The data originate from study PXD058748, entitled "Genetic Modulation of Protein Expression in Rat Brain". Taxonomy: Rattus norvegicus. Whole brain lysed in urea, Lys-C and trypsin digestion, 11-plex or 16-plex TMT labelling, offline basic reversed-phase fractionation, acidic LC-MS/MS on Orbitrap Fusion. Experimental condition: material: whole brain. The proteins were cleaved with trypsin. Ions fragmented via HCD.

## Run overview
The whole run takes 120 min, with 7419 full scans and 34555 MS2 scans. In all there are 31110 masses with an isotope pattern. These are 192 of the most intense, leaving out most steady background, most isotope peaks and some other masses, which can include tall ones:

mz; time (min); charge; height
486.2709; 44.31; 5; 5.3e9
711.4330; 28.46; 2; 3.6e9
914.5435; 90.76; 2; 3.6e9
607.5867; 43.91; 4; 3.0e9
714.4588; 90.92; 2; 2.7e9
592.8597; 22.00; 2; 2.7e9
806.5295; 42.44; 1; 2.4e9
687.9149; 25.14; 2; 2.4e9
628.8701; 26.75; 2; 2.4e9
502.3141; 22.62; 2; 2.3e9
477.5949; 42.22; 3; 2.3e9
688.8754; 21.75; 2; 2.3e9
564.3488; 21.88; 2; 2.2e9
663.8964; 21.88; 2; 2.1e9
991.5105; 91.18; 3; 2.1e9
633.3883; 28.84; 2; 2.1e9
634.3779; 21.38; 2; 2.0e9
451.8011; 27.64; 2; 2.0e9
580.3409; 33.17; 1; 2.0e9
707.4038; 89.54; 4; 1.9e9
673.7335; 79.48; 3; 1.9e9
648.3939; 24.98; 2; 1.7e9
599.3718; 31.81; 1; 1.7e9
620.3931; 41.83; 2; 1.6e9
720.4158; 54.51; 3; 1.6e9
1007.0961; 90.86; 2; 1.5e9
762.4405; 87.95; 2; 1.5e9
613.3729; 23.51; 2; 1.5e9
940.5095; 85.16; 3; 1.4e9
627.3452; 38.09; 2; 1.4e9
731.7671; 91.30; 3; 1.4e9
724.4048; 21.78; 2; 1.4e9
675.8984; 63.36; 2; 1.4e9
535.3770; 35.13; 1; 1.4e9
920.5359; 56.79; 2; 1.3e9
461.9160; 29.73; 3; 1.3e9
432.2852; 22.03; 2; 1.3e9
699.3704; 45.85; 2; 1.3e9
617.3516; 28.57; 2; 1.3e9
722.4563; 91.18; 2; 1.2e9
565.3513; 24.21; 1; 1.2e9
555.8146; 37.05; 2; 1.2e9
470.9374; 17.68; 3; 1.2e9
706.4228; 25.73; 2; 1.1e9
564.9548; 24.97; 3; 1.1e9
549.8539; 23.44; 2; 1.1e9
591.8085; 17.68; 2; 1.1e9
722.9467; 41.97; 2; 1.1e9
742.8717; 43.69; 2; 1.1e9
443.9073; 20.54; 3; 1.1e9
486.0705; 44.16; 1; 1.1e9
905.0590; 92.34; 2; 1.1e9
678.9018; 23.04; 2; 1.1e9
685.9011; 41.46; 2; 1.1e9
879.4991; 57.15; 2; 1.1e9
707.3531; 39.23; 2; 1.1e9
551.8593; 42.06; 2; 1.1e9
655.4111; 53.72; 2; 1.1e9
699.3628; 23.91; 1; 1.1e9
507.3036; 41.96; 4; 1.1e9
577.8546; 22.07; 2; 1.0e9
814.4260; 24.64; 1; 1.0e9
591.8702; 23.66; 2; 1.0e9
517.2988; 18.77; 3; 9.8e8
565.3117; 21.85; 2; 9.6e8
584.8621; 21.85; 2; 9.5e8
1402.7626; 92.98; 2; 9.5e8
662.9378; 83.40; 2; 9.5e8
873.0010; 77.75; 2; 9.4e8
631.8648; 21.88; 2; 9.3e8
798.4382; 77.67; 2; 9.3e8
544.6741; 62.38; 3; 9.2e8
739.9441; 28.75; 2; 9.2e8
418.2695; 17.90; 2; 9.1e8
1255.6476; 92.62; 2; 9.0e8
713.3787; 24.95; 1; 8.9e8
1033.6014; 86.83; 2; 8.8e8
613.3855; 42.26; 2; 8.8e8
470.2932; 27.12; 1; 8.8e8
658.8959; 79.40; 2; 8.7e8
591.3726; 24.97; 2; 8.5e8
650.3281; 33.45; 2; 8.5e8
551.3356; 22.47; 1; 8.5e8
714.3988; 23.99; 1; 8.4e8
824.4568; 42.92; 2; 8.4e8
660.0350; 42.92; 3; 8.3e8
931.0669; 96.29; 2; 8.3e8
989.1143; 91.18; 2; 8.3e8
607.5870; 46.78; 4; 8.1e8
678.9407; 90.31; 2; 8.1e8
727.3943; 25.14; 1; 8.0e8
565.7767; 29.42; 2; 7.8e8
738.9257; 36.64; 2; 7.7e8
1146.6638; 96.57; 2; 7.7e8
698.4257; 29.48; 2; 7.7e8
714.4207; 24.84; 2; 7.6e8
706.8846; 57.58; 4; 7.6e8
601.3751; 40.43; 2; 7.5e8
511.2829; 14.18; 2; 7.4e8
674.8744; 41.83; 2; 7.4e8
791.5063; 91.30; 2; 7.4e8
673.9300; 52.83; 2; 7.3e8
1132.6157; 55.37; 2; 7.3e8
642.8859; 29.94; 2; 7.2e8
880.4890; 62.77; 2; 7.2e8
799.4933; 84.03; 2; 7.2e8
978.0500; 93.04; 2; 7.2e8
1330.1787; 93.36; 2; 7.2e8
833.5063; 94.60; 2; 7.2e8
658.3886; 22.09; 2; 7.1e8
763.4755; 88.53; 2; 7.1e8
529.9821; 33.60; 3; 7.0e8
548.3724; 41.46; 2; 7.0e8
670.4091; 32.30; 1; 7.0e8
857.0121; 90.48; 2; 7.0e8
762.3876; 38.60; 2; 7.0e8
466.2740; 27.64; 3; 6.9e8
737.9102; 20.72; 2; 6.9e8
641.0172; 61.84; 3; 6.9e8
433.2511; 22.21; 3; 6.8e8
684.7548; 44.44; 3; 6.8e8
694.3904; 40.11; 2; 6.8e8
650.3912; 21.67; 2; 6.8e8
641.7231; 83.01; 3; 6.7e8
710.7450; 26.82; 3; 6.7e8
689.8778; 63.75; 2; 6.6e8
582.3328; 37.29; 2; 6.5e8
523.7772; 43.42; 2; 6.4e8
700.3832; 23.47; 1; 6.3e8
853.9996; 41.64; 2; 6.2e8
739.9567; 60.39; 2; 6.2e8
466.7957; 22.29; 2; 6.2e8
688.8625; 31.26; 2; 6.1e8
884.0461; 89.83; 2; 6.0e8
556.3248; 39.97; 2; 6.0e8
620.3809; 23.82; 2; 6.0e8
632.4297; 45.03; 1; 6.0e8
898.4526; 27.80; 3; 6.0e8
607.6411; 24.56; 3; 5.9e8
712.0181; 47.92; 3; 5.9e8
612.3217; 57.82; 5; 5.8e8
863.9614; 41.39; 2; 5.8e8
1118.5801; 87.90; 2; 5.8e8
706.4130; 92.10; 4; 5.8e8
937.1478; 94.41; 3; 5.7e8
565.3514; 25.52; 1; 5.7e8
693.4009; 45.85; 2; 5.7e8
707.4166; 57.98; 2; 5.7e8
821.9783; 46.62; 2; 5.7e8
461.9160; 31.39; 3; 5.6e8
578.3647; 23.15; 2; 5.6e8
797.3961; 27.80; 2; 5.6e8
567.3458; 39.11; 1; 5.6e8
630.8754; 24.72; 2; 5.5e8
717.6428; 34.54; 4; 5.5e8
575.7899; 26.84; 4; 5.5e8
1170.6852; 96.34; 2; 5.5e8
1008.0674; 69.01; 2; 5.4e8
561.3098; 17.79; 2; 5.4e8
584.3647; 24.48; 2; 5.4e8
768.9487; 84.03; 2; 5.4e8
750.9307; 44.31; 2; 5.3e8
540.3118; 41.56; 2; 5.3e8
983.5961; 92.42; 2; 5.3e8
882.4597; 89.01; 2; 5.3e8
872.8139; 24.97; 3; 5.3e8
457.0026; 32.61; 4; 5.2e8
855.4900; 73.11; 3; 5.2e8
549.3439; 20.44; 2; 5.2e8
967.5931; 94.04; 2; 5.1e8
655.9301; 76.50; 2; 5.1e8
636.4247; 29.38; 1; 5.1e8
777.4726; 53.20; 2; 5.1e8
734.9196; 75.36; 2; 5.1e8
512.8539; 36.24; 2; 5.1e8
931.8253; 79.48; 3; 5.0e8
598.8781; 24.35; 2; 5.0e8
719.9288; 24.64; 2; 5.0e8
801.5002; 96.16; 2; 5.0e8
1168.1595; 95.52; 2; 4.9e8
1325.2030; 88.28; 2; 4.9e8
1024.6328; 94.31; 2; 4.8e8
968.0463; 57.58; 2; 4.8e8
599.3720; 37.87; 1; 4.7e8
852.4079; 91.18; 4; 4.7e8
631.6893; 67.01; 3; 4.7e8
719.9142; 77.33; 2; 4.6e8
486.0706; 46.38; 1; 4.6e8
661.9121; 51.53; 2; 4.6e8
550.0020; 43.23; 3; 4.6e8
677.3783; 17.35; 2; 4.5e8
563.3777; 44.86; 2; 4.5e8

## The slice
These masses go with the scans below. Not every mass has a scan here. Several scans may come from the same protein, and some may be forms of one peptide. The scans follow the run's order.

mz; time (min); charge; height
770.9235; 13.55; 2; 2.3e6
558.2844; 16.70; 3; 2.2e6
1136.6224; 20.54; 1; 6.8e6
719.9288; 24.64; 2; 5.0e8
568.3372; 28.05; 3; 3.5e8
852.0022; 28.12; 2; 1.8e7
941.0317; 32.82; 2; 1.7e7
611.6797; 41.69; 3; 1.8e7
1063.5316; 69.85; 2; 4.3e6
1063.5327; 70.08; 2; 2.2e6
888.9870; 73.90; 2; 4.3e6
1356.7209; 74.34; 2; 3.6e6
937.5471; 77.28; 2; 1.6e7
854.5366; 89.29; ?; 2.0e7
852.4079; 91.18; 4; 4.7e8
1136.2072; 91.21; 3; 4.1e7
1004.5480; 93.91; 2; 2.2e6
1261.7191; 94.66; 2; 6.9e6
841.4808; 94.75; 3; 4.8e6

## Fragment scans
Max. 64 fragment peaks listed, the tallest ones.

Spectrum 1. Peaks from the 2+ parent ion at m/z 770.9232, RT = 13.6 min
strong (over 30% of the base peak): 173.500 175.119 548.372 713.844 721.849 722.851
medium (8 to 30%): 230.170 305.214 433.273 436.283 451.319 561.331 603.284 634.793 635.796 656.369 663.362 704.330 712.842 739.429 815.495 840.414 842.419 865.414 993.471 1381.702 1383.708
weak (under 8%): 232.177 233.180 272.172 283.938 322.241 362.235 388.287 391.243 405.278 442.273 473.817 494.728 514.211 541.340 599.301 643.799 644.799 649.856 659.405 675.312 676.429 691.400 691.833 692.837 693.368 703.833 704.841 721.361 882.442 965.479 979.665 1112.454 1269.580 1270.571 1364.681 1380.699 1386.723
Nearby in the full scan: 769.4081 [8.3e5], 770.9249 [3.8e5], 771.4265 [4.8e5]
ID: (tmtpro)-QQC(cam)GSQPK(tmtpro)
Confidence in the match: confident, 98%
Protein: Diacylglycerol kinase (Dgke, A0A096UWG9)
Peak assignments:
* 451.319 = y1
* 548.372 = y2
* 676.429 = y3
* 433.273 = b1
* 561.331 = b2
* 721.361 = b3
* 865.414 = b5
* 993.471 = b6
* 659.405 = y3-NH3
* 704.330 = b3-NH3
* 405.278 = a1
* 693.368 = a3
* 965.479 = a6
* 305.214 = tag ion

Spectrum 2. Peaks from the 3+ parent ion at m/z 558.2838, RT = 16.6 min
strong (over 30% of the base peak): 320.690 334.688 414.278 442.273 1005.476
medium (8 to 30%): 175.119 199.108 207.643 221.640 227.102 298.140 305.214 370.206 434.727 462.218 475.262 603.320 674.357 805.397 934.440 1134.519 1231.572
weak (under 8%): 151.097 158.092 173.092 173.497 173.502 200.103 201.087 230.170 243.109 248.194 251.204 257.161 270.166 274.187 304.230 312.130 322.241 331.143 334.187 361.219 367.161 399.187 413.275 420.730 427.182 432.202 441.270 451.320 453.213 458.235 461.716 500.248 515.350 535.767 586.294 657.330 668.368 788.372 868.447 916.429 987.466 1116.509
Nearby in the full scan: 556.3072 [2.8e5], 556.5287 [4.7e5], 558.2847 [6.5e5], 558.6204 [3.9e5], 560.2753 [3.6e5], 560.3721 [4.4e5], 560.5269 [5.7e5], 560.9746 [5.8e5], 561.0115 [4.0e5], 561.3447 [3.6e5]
ID: (tmtpro)-HPEAEMAQNSVR
Confidence in the match: confident, 99%
Protein: Junction plakoglobin (Jup, Q6P0K8)
Peak assignments:
* 175.119 = y1
* 274.187 = y2
* 361.219 = y3
* 475.262 = y4
* 603.320 = y5
* 674.357 = y6
* 805.397 = y7
* 934.440 = y8
* 1005.476 = y9
* 1134.519 = y10
* 1231.572 = y11
* 442.273 = b1
* 221.640 = b1^2
* 270.166 = b2^2
* 668.368 = b3
* 334.688 = b3^2
* 370.206 = b4^2
* 868.447 = b5
* 434.727 = b5^2
* 500.248 = b6^2
* 535.767 = b7^2
* 158.092 = y1-NH3
* 257.161 = y2-NH3
* 458.235 = y4-NH3
* 586.294 = y5-NH3
* 657.330 = y6-NH3
* 788.372 = y7-NH3
* 916.429 = y8-H2O
* 987.466 = y9-H2O
* 1116.509 = y10-H2O
* 414.278 = a1
* 173.092 = EA-CO internal
* 199.108 = PE-CO internal
* 200.103 = AQ internal
* 201.087 = EA internal
* 227.102 = PE internal
* 243.109 = QN internal
* 298.140 = PEA internal
* 331.143 = MAQ internal
* 427.182 = PEAE internal
* 305.214 = tag ion

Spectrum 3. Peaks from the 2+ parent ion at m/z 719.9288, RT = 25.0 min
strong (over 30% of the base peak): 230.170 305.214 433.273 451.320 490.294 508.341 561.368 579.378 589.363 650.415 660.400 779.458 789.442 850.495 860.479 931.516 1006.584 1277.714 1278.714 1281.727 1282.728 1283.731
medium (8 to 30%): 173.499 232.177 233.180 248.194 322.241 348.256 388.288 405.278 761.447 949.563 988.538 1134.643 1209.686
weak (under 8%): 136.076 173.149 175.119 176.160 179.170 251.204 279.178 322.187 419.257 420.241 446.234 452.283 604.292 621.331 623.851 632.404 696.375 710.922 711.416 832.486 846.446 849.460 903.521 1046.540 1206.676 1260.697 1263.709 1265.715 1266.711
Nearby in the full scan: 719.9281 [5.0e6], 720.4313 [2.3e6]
ID: (tmtpro)-QGVAEAAGK(tmtpro)
Confidence in the match: confident, 99%
Protein: Alpha-synuclein (Snca, P37377)
Peak assignments:
* 451.320 = y1
* 508.341 = y2
* 579.378 = y3
* 650.415 = y4
* 779.458 = y5
* 850.495 = y6
* 949.563 = y7
* 1006.584 = y8
* 433.273 = b1
* 490.294 = b2
* 589.363 = b3
* 660.400 = b4
* 789.442 = b5
* 860.479 = b6
* 931.516 = b7
* 988.538 = b8
* 632.404 = y4-H2O
* 761.447 = y5-H2O
* 832.486 = y6-H2O
* 405.278 = a1
* 561.368 = a3
* 903.521 = a7
* 710.922 = precursor-H2O^2
* 711.416 = precursor-NH3^2
* 305.214 = tag ion

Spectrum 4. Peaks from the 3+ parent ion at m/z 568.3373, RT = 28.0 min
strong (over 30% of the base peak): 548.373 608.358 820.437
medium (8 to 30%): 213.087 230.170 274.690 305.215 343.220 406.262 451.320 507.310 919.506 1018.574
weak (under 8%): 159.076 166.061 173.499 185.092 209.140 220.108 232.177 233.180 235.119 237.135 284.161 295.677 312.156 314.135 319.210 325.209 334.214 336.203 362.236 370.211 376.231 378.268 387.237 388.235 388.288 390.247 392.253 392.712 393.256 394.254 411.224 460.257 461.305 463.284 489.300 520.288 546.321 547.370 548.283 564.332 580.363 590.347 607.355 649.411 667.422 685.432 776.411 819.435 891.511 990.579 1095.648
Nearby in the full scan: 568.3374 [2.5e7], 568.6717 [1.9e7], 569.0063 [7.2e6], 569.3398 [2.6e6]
ID: (tmtpro)-TTTPDVVHPK(tmtpro)
Confidence in the match: confident, 99%
Protein: Oxidation resistance protein 1 (Oxr1, Q4V8B0)
Peak assignments:
* 451.320 = y1
* 548.373 = y2
* 274.690 = y2^2
* 685.432 = y3
* 343.220 = y3^2
* 1095.648 = y7
* 406.262 = b1
* 507.310 = b2
* 608.358 = b3
* 820.437 = b5
* 919.506 = b6
* 1018.574 = b7
* 667.422 = y3-H2O
* 489.300 = b2-H2O
* 590.347 = b3-H2O
* 378.268 = a1
* 580.363 = a3
* 891.511 = a6
* 990.579 = a7
* 185.092 = PD-CO internal
* 209.140 = VH-CO internal
* 213.087 = PD internal
* 235.119 = HP internal
* 237.135 = VH internal
* 312.156 = PDV internal
* 314.135 = TPD internal
* 336.203 = VVH internal
* 411.224 = PDVV internal
* 548.283 = PDVVH internal
* 305.215 = tag ion

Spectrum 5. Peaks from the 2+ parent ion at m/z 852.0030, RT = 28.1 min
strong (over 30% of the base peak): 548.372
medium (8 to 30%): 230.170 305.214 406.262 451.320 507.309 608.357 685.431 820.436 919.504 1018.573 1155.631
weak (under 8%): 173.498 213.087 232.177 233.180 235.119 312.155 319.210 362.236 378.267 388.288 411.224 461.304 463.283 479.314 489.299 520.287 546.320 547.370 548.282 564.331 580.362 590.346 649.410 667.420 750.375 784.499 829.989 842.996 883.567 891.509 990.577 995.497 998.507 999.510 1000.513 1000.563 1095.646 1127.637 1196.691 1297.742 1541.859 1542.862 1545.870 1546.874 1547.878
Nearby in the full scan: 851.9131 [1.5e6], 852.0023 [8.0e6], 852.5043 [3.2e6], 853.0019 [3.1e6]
Same neutral mass as scan 4, at another charge and at about the same time. Shared peaks include scan 4's b3, b5, b6, b7, y1, y2, y3 and y7.
ID: (tmtpro)-TTTPDVVHPK(tmtpro)
Confidence in the match: confident, 99%
Protein: Oxidation resistance protein 1 (Oxr1, Q4V8B0)
Peak assignments:
* 451.320 = y1
* 548.372 = y2
* 685.431 = y3
* 784.499 = y4
* 883.567 = y5
* 1095.646 = y7
* 1196.691 = y8
* 1297.742 = y9
* 406.262 = b1
* 507.309 = b2
* 608.357 = b3
* 820.436 = b5
* 919.504 = b6
* 1018.573 = b7
* 1155.631 = b8
* 667.420 = y3-H2O
* 489.299 = b2-H2O
* 590.346 = b3-H2O
* 1000.563 = b7-H2O
* 378.267 = a1
* 479.314 = a2
* 580.362 = a3
* 891.509 = a6
* 990.577 = a7
* 1127.637 = a8
* 842.996 = precursor-H2O^2
* 213.087 = PD internal
* 235.119 = HP internal
* 312.155 = PDV internal
* 411.224 = PDVV internal
* 548.282 = PDVVH internal
* 305.214 = tag ion

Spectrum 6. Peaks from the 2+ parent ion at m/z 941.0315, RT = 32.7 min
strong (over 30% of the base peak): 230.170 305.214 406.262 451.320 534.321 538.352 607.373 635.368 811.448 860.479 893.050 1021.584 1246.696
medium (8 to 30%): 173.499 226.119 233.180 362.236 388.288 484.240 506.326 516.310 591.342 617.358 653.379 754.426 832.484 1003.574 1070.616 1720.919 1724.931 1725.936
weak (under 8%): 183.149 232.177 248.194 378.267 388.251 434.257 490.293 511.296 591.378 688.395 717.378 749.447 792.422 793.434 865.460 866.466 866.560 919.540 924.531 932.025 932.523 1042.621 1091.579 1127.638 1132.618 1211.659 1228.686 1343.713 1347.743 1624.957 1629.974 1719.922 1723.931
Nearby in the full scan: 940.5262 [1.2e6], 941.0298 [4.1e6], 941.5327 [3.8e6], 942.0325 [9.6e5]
ID: (tmtpro)-TQTPQPLGTDSK(tmtpro)
Confidence in the match: confident, 99%
Protein: Microtubule-associated serine/threonine-protein kinase 1 (Mast1, Q810W7)
Peak assignments:
* 451.320 = y1
* 538.352 = y2
* 653.379 = y3
* 754.426 = y4
* 811.448 = y5
* 924.531 = y6
* 1021.584 = y7
* 511.296 = y7^2
* 1246.696 = y9
* 1347.743 = y10
* 406.262 = b1
* 534.321 = b2
* 635.368 = b3
* 860.479 = b5
* 1070.616 = b7
* 1127.638 = b8
* 1228.686 = b9
* 1343.713 = b10
* 793.434 = y5-H2O
* 1003.574 = y7-H2O
* 1132.618 = y8-NH3
* 516.310 = b2-H2O
* 617.358 = b3-H2O
* 1211.659 = b9-NH3
* 378.267 = a1
* 506.326 = a2
* 607.373 = a3
* 832.484 = a5
* 1042.621 = a7
* 932.025 = precursor-H2O^2
* 932.523 = precursor-NH3^2
* 226.119 = PQ internal
* 484.240 = PLGTD internal
* 305.214 = tag ion

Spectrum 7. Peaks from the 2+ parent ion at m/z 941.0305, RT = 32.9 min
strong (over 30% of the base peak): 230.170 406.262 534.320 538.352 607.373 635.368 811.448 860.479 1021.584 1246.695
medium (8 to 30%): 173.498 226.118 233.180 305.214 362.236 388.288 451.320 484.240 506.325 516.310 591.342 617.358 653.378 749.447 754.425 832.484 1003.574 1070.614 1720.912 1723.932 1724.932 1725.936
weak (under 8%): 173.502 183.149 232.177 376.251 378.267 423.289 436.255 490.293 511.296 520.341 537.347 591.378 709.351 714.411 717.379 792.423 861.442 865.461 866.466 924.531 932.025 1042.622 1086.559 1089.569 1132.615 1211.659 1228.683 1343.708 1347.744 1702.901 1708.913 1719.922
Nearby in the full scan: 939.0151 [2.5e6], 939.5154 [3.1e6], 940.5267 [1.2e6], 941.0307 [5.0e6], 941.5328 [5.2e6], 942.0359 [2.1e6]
Same precursor as scan 6 and at about the same time. Recurring here: that scan's y3, y4, y5, y6, y7, y7^2, y9 and y10.
ID: (tmtpro)-TQTPQPLGTDSK(tmtpro)
Confidence in the match: confident, 99%
Protein: Microtubule-associated serine/threonine-protein kinase 1 (Mast1, Q810W7)
Peak assignments:
* 451.320 = y1
* 538.352 = y2
* 653.378 = y3
* 754.425 = y4
* 811.448 = y5
* 924.531 = y6
* 1021.584 = y7
* 511.296 = y7^2
* 1246.695 = y9
* 1347.744 = y10
* 406.262 = b1
* 534.320 = b2
* 635.368 = b3
* 860.479 = b5
* 1070.614 = b7
* 1228.683 = b9
* 1343.708 = b10
* 520.341 = y2-H2O
* 1003.574 = y7-H2O
* 1132.615 = y8-NH3
* 516.310 = b2-H2O
* 617.358 = b3-H2O
* 714.411 = b4-H2O
* 1211.659 = b9-NH3
* 378.267 = a1
* 506.325 = a2
* 607.373 = a3
* 832.484 = a5
* 1042.622 = a7
* 932.025 = precursor-H2O^2
* 226.118 = PQ internal
* 436.255 = PQPL internal
* 484.240 = PLGTD internal
* 305.214 = tag ion

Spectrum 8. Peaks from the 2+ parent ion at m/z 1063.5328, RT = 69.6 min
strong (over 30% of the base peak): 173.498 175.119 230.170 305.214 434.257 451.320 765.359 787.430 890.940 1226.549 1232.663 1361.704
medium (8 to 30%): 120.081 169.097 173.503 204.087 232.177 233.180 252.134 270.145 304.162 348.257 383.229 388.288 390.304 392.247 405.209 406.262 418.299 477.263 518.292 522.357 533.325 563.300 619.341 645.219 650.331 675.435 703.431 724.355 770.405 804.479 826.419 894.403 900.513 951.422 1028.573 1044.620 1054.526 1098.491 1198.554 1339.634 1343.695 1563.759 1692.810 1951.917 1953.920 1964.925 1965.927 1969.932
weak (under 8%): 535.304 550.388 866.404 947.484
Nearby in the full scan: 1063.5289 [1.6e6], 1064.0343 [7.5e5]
ID: (tmtpro)-EESDEGFQIPATITER
Confidence in the match: confident, 99%
Protein: Serine/threonine-protein kinase DCLK1 (Dclk1, A0A8I5ZWQ8)
Peak assignments:
* 175.119 = y1
* 304.162 = y2
* 405.209 = y3
* 518.292 = y4
* 619.341 = y5
* 787.430 = y7
* 900.513 = y8
* 1028.573 = y9
* 1232.663 = y11
* 1361.704 = y12
* 1563.759 = y14
* 1692.810 = y15
* 434.257 = b1
* 563.300 = b2
* 650.331 = b3
* 765.359 = b4
* 894.403 = b5
* 951.422 = b6
* 1098.491 = b7
* 1226.549 = b8
* 1339.634 = b9
* 770.405 = y7-NH3
* 1343.695 = y12-H2O
* 406.262 = a1
* 535.304 = a2
* 866.404 = a5
* 1198.554 = a8
* 1054.526 = precursor-H2O^2
* 169.097 = PA internal
* 252.134 = PAT-H2O internal
* 270.145 = PAT internal
* 383.229 = IPAT internal
* 120.081 = immonium F
* 305.214 = tag ion

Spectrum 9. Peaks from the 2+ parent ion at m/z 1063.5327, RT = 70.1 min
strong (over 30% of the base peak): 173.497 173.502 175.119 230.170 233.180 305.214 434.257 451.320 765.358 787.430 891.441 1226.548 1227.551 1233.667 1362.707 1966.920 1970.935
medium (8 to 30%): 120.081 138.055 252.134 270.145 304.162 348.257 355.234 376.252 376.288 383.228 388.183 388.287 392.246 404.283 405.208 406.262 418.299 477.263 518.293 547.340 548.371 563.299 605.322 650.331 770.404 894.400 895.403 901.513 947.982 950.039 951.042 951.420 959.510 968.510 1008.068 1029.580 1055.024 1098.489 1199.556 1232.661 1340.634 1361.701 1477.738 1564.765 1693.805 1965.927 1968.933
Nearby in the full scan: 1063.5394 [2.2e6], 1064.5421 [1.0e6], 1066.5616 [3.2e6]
Same precursor as scan 8 and at about the same time. Shared peaks include that scan's b8, y1, y2, y3, y4, y7, y11 and y12.
ID: (tmtpro)-EESDEGFQIPATITER
Confidence in the match: confident, 99%
Protein: Serine/threonine-protein kinase DCLK1 (Dclk1, A0A8I5ZWQ8)
Peak assignments:
* 175.119 = y1
* 304.162 = y2
* 405.208 = y3
* 518.293 = y4
* 787.430 = y7
* 1232.661 = y11
* 1361.701 = y12
* 434.257 = b1
* 563.299 = b2
* 650.331 = b3
* 765.358 = b4
* 894.400 = b5
* 951.420 = b6
* 1098.489 = b7
* 1226.548 = b8
* 388.183 = y3-NH3
* 770.404 = y7-NH3
* 406.262 = a1
* 1055.024 = precursor-NH3^2
* 252.134 = PAT-H2O internal
* 270.145 = PAT internal
* 383.228 = IPAT internal
* 120.081 = immonium F
* 305.214 = tag ion
* 1227.551 = b8 iso1

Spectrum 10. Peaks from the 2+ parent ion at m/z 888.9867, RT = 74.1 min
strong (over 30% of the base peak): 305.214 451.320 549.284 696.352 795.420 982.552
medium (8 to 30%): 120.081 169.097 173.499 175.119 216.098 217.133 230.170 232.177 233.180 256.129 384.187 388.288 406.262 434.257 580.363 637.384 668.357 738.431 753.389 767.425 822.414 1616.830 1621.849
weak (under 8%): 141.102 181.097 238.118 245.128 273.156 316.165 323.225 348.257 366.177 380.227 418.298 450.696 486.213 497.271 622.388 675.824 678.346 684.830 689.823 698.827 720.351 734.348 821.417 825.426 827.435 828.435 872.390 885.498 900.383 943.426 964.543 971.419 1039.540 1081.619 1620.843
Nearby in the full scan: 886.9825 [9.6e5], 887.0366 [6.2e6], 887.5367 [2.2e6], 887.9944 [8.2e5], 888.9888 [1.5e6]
ID: (tmtpro)-EDFVPFTGEK(tmtpro)
Confidence in the match: confident, 99%
Protein: Tropomodulin-2 (Tmod2, P70566)
Peak assignments:
* 451.320 = y1
* 580.363 = y2
* 637.384 = y3
* 738.431 = y4
* 885.498 = y5
* 982.552 = y6
* 1081.619 = y7
* 434.257 = b1
* 549.284 = b2
* 696.352 = b3
* 795.420 = b4
* 1039.540 = b6
* 964.543 = y6-H2O
* 678.346 = b3-H2O
* 406.262 = a1
* 668.357 = a3
* 767.425 = a4
* 217.133 = PF-CO internal
* 245.128 = PF internal
* 120.081 = immonium F
* 305.214 = tag ion

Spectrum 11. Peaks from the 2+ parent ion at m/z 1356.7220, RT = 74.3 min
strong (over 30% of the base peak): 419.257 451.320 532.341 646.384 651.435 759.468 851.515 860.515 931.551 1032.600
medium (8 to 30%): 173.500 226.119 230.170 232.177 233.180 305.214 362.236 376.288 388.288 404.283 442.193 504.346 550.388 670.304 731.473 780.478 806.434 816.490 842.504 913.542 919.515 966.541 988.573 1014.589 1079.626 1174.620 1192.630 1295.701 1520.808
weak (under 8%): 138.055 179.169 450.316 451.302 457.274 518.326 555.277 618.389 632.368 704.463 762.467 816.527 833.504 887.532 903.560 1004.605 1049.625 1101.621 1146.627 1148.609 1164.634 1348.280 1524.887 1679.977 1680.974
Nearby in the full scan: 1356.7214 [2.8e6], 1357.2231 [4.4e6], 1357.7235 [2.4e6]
ID: (tmtpro)-GGINLTATC(cam)PQSELDAETVK(tmtpro)
Confidence in the match: confident, 99%
Protein: Developmentally-regulated GTP-binding protein 1 (Drg1, Q5I0F0)
Peak assignments:
* 451.320 = y1
* 550.388 = y2
* 651.435 = y3
* 780.478 = y4
* 851.515 = y5
* 966.541 = y6
* 1079.626 = y7
* 1295.701 = y9
* 1520.808 = y11
* 362.236 = b1
* 419.257 = b2
* 532.341 = b3
* 646.384 = b4
* 759.468 = b5
* 860.515 = b6
* 931.551 = b7
* 1032.600 = b8
* 1192.630 = b9
* 762.467 = y4-H2O
* 833.504 = y5-H2O
* 842.504 = b6-H2O
* 913.542 = b7-H2O
* 1014.589 = b8-H2O
* 1174.620 = b9-H2O
* 504.346 = a3
* 618.389 = a4
* 731.473 = a5
* 903.560 = a7
* 1004.605 = a8
* 1164.634 = a9
* 226.119 = PQ internal
* 442.193 = PQSE internal
* 555.277 = PQSEL internal
* 670.304 = PQSELD internal
* 305.214 = tag ion

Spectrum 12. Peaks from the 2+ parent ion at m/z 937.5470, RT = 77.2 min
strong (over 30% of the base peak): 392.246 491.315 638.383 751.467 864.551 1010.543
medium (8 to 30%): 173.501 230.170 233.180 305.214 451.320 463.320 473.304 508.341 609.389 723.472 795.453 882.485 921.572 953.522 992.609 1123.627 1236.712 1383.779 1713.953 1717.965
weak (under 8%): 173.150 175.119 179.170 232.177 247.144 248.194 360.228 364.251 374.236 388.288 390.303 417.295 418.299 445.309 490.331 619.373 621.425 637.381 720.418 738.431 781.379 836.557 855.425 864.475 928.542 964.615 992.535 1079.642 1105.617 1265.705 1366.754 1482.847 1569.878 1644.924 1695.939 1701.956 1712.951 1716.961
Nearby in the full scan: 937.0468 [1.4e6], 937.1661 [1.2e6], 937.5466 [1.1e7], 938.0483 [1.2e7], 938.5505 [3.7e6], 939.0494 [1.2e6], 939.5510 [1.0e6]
ID: (tmtpro)-SVFILGASGETGK(tmtpro)
Confidence in the match: confident, 99%
Protein: Protein HTATIP2 (Htatip2, B0BNF8)
Peak assignments:
* 451.320 = y1
* 508.341 = y2
* 609.389 = y3
* 738.431 = y4
* 795.453 = y5
* 882.485 = y6
* 953.522 = y7
* 1010.543 = y8
* 1123.627 = y9
* 1236.712 = y10
* 1383.779 = y11
* 1482.847 = y12
* 392.246 = b1
* 491.315 = b2
* 638.383 = b3
* 751.467 = b4
* 864.551 = b5
* 921.572 = b6
* 992.609 = b7
* 1079.642 = b8
* 1265.705 = b10
* 1366.754 = b11
* 490.331 = y2-H2O
* 720.418 = y4-H2O
* 864.475 = y6-H2O
* 992.535 = y8-H2O
* 1105.617 = y9-H2O
* 473.304 = b2-H2O
* 364.251 = a1
* 463.320 = a2
* 723.472 = a4
* 836.557 = a5
* 964.615 = a7
* 928.542 = precursor-H2O^2
* 247.144 = VF internal
* 360.228 = VFI internal
* 305.214 = tag ion

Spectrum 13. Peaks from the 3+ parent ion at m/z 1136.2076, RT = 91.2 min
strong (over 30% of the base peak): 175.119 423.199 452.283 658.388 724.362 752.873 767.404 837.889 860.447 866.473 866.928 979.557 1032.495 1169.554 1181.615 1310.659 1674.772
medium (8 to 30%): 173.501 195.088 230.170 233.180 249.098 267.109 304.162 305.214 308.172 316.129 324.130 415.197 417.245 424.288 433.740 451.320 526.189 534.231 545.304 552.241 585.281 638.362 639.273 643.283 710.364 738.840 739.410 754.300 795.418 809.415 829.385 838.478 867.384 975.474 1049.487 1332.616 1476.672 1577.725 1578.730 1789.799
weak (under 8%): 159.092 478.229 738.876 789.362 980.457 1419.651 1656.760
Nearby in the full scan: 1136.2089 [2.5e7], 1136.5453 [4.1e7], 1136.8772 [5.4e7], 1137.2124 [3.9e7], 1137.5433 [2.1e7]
ID: (tmtpro)-FWEVISDEHGIDPTGSYHGDSDLQLER
Confidence in the match: confident, 99%
Protein: Tubulin beta-2A chain (Tubb2a, P85108) (or a close relative)
Peak assignments:
* 175.119 = y1
* 304.162 = y2
* 417.245 = y3
* 545.304 = y4
* 658.388 = y5
* 860.447 = y7
* 975.474 = y8
* 1032.495 = y9
* 1169.554 = y10
* 585.281 = y10^2
* 1332.616 = y11
* 1419.651 = y12
* 1476.672 = y13
* 738.840 = y13^2
* 1577.725 = y14
* 789.362 = y14^2
* 1674.772 = y15
* 837.889 = y15^2
* 1789.799 = y16
* 980.457 = y18^2
* 452.283 = b1
* 638.362 = b2
* 767.404 = b3
* 866.473 = b4
* 979.557 = b5
* 1181.615 = b7
* 1310.659 = b8
* 724.362 = b9^2
* 752.873 = b10^2
* 809.415 = b11^2
* 866.928 = b12^2
* 1656.760 = y15-H2O
* 424.288 = a1
* 739.410 = a3
* 838.478 = a4
* 195.088 = HG internal
* 249.098 = EH-H2O internal
* 267.109 = EH internal
* 308.172 = HGI internal
* 316.129 = WE internal
* 324.130 = EHG internal
* 415.197 = WEV internal
* 423.199 = HGID internal
* 643.283 = PTGSYH internal
* 159.092 = immonium W
* 305.214 = tag ion
* 1578.730 = y14 iso1

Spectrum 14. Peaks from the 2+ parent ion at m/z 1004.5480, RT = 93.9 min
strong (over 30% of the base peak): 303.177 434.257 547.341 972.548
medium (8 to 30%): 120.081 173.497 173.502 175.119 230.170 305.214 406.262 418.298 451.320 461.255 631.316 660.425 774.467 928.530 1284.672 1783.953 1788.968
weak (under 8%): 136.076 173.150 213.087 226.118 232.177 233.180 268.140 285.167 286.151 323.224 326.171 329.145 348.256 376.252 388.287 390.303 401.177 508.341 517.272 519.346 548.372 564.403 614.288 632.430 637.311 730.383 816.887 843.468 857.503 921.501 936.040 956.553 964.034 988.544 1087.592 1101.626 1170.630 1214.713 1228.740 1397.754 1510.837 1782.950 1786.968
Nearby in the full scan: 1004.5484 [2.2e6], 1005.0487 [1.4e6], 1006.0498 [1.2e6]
ID: (tmtpro)-ELINM(ox)MLLVNVDQR
Confidence in the match: confident, 99%
Protein: Serine/threonine-protein kinase DCLK1 (Dclk1, A0A8I5ZWQ8)
Peak assignments:
* 175.119 = y1
* 303.177 = y2
* 517.272 = y4
* 631.316 = y5
* 730.383 = y6
* 843.468 = y7
* 956.553 = y8
* 1087.592 = y9
* 434.257 = b1
* 547.341 = b2
* 660.425 = b3
* 774.467 = b4
* 921.501 = b5
* 285.167 = y2-H2O
* 286.151 = y2-NH3
* 401.177 = y3-NH3
* 614.288 = y5-NH3
* 1170.630 = y10-CH4SO
* 1284.672 = y11-CH4SO
* 1397.754 = y12-CH4SO
* 1510.837 = y13-CH4SO
* 857.503 = b5-CH4SO
* 988.544 = b6-CH4SO
* 1101.626 = b7-CH4SO
* 1214.713 = b8-CH4SO
* 406.262 = a1
* 519.346 = a2
* 632.430 = a3
* 972.548 = precursor-CH4SO^2
* 329.145 = NVD internal
* 305.214 = tag ion

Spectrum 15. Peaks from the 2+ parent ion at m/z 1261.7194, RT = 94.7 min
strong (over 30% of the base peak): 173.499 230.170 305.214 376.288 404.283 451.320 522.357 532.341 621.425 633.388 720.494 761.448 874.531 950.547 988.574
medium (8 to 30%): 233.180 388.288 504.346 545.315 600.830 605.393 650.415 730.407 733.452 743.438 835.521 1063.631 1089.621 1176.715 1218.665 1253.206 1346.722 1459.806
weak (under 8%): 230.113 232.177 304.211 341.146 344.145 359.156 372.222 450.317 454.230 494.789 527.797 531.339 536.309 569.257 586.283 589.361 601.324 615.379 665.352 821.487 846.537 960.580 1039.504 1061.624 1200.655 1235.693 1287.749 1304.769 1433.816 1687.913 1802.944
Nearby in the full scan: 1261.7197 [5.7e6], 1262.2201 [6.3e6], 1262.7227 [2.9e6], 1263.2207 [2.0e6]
ID: (tmtpro)-VQTQLNTEQLIDDVVAK(tmtpro)
Confidence in the match: confident, 99%
Protein: UAP56-interacting factor (Fyttd1, Q7TQ84)
Peak assignments:
* 451.320 = y1
* 522.357 = y2
* 621.425 = y3
* 720.494 = y4
* 835.521 = y5
* 950.547 = y6
* 1063.631 = y7
* 1176.715 = y8
* 1304.769 = y9
* 1433.816 = y10
* 404.283 = b1
* 532.341 = b2
* 633.388 = b3
* 761.448 = b4
* 874.531 = b5
* 988.574 = b6
* 1089.621 = b7
* 1218.665 = b8
* 1346.722 = b9
* 1459.806 = b10
* 1687.913 = b12
* 1802.944 = b13
* 1287.749 = y9-NH3
* 615.379 = b3-H2O
* 743.438 = b4-H2O
* 1200.655 = b8-H2O
* 376.288 = a1
* 504.346 = a2
* 605.393 = a3
* 733.452 = a4
* 846.537 = a5
* 960.580 = a6
* 1061.624 = a7
* 1253.206 = precursor-NH3^2
* 230.113 = QT internal
* 341.146 = TEQ-H2O internal
* 344.145 = IDD internal
* 359.156 = TEQ internal
* 305.214 = tag ion

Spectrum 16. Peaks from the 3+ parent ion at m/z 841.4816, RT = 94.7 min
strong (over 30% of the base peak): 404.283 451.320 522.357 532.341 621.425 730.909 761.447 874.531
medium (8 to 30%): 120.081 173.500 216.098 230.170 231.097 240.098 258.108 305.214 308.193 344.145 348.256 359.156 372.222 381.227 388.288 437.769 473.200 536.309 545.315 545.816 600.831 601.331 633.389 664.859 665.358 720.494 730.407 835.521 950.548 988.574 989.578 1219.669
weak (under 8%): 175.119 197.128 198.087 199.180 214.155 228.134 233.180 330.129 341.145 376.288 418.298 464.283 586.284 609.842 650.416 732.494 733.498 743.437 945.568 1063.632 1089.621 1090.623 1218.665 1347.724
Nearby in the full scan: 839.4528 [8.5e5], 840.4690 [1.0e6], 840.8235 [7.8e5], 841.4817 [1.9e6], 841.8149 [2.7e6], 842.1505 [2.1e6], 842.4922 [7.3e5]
Same neutral mass as scan 15, in a different charge state and at about the same time. The peaks in common include scan 15's b8, y1, y2, y3, y4, y5, y6 and y7.
ID: (tmtpro)-VQTQLNTEQLIDDVVAK(tmtpro)
Confidence in the match: confident, 99%
Protein: UAP56-interacting factor (Fyttd1, Q7TQ84)
Peak assignments:
* 451.320 = y1
* 522.357 = y2
* 621.425 = y3
* 720.494 = y4
* 835.521 = y5
* 950.548 = y6
* 1063.632 = y7
* 404.283 = b1
* 532.341 = b2
* 633.389 = b3
* 761.447 = b4
* 874.531 = b5
* 988.574 = b6
* 1089.621 = b7
* 1218.665 = b8
* 743.437 = b4-H2O
* 376.288 = a1
* 198.087 = NT-H2O internal
* 216.098 = NT internal
* 228.134 = LN internal
* 231.097 = TE internal
* 240.098 = EQ-H2O internal
* 258.108 = EQ internal
* 330.129 = DDV internal
* 341.145 = TEQ-H2O internal
* 344.145 = IDD internal
* 359.156 = TEQ internal
* 473.200 = NTEQ internal
* 305.214 = tag ion
* 989.578 = b6 iso1
* 1090.623 = b7 iso1

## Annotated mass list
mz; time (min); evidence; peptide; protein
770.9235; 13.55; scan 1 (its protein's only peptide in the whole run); (tmtpro)-QQC(cam)GSQPK(tmtpro); Dgke (rests on one peptide)
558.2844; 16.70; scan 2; (tmtpro)-HPEAEMAQNSVR; Jup
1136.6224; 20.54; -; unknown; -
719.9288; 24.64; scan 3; (tmtpro)-QGVAEAAGK(tmtpro); Snca
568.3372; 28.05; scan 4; (tmtpro)-TTTPDVVHPK(tmtpro); Oxr1
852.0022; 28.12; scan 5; (tmtpro)-TTTPDVVHPK(tmtpro); Oxr1
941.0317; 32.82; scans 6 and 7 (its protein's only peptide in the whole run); (tmtpro)-TQTPQPLGTDSK(tmtpro); Mast1 (rests on one peptide)
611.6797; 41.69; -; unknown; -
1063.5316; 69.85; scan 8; (tmtpro)-EESDEGFQIPATITER; Dclk1
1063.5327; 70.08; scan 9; (tmtpro)-EESDEGFQIPATITER; Dclk1
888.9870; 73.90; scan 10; (tmtpro)-EDFVPFTGEK(tmtpro); Tmod2
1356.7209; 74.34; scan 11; (tmtpro)-GGINLTATC(cam)PQSELDAETVK(tmtpro); Drg1
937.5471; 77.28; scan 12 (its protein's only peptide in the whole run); (tmtpro)-SVFILGASGETGK(tmtpro); Htatip2 (rests on one peptide)
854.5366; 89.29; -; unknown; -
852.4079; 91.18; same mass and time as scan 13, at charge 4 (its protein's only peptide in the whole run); (tmtpro)-FWEVISDEHGIDPTGSYHGDSDLQLER; Tubb2a (or a close relative) (rests on one peptide)
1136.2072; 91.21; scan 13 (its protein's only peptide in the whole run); (tmtpro)-FWEVISDEHGIDPTGSYHGDSDLQLER; Tubb2a (or a close relative) (rests on one peptide)
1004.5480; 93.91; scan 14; (tmtpro)-ELINM(ox)MLLVNVDQR; Dclk1
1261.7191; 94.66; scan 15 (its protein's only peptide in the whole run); (tmtpro)-VQTQLNTEQLIDDVVAK(tmtpro); Fyttd1 (rests on one peptide)
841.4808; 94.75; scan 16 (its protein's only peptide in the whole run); (tmtpro)-VQTQLNTEQLIDDVVAK(tmtpro); Fyttd1 (rests on one peptide)

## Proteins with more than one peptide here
- Scans 8, 9 and 14: 2 peptides of Serine/threonine-protein kinase DCLK1 (Dclk1, A0A8I5ZWQ8). These scans cover residues 390-405 and 638-651 of its 756 residues.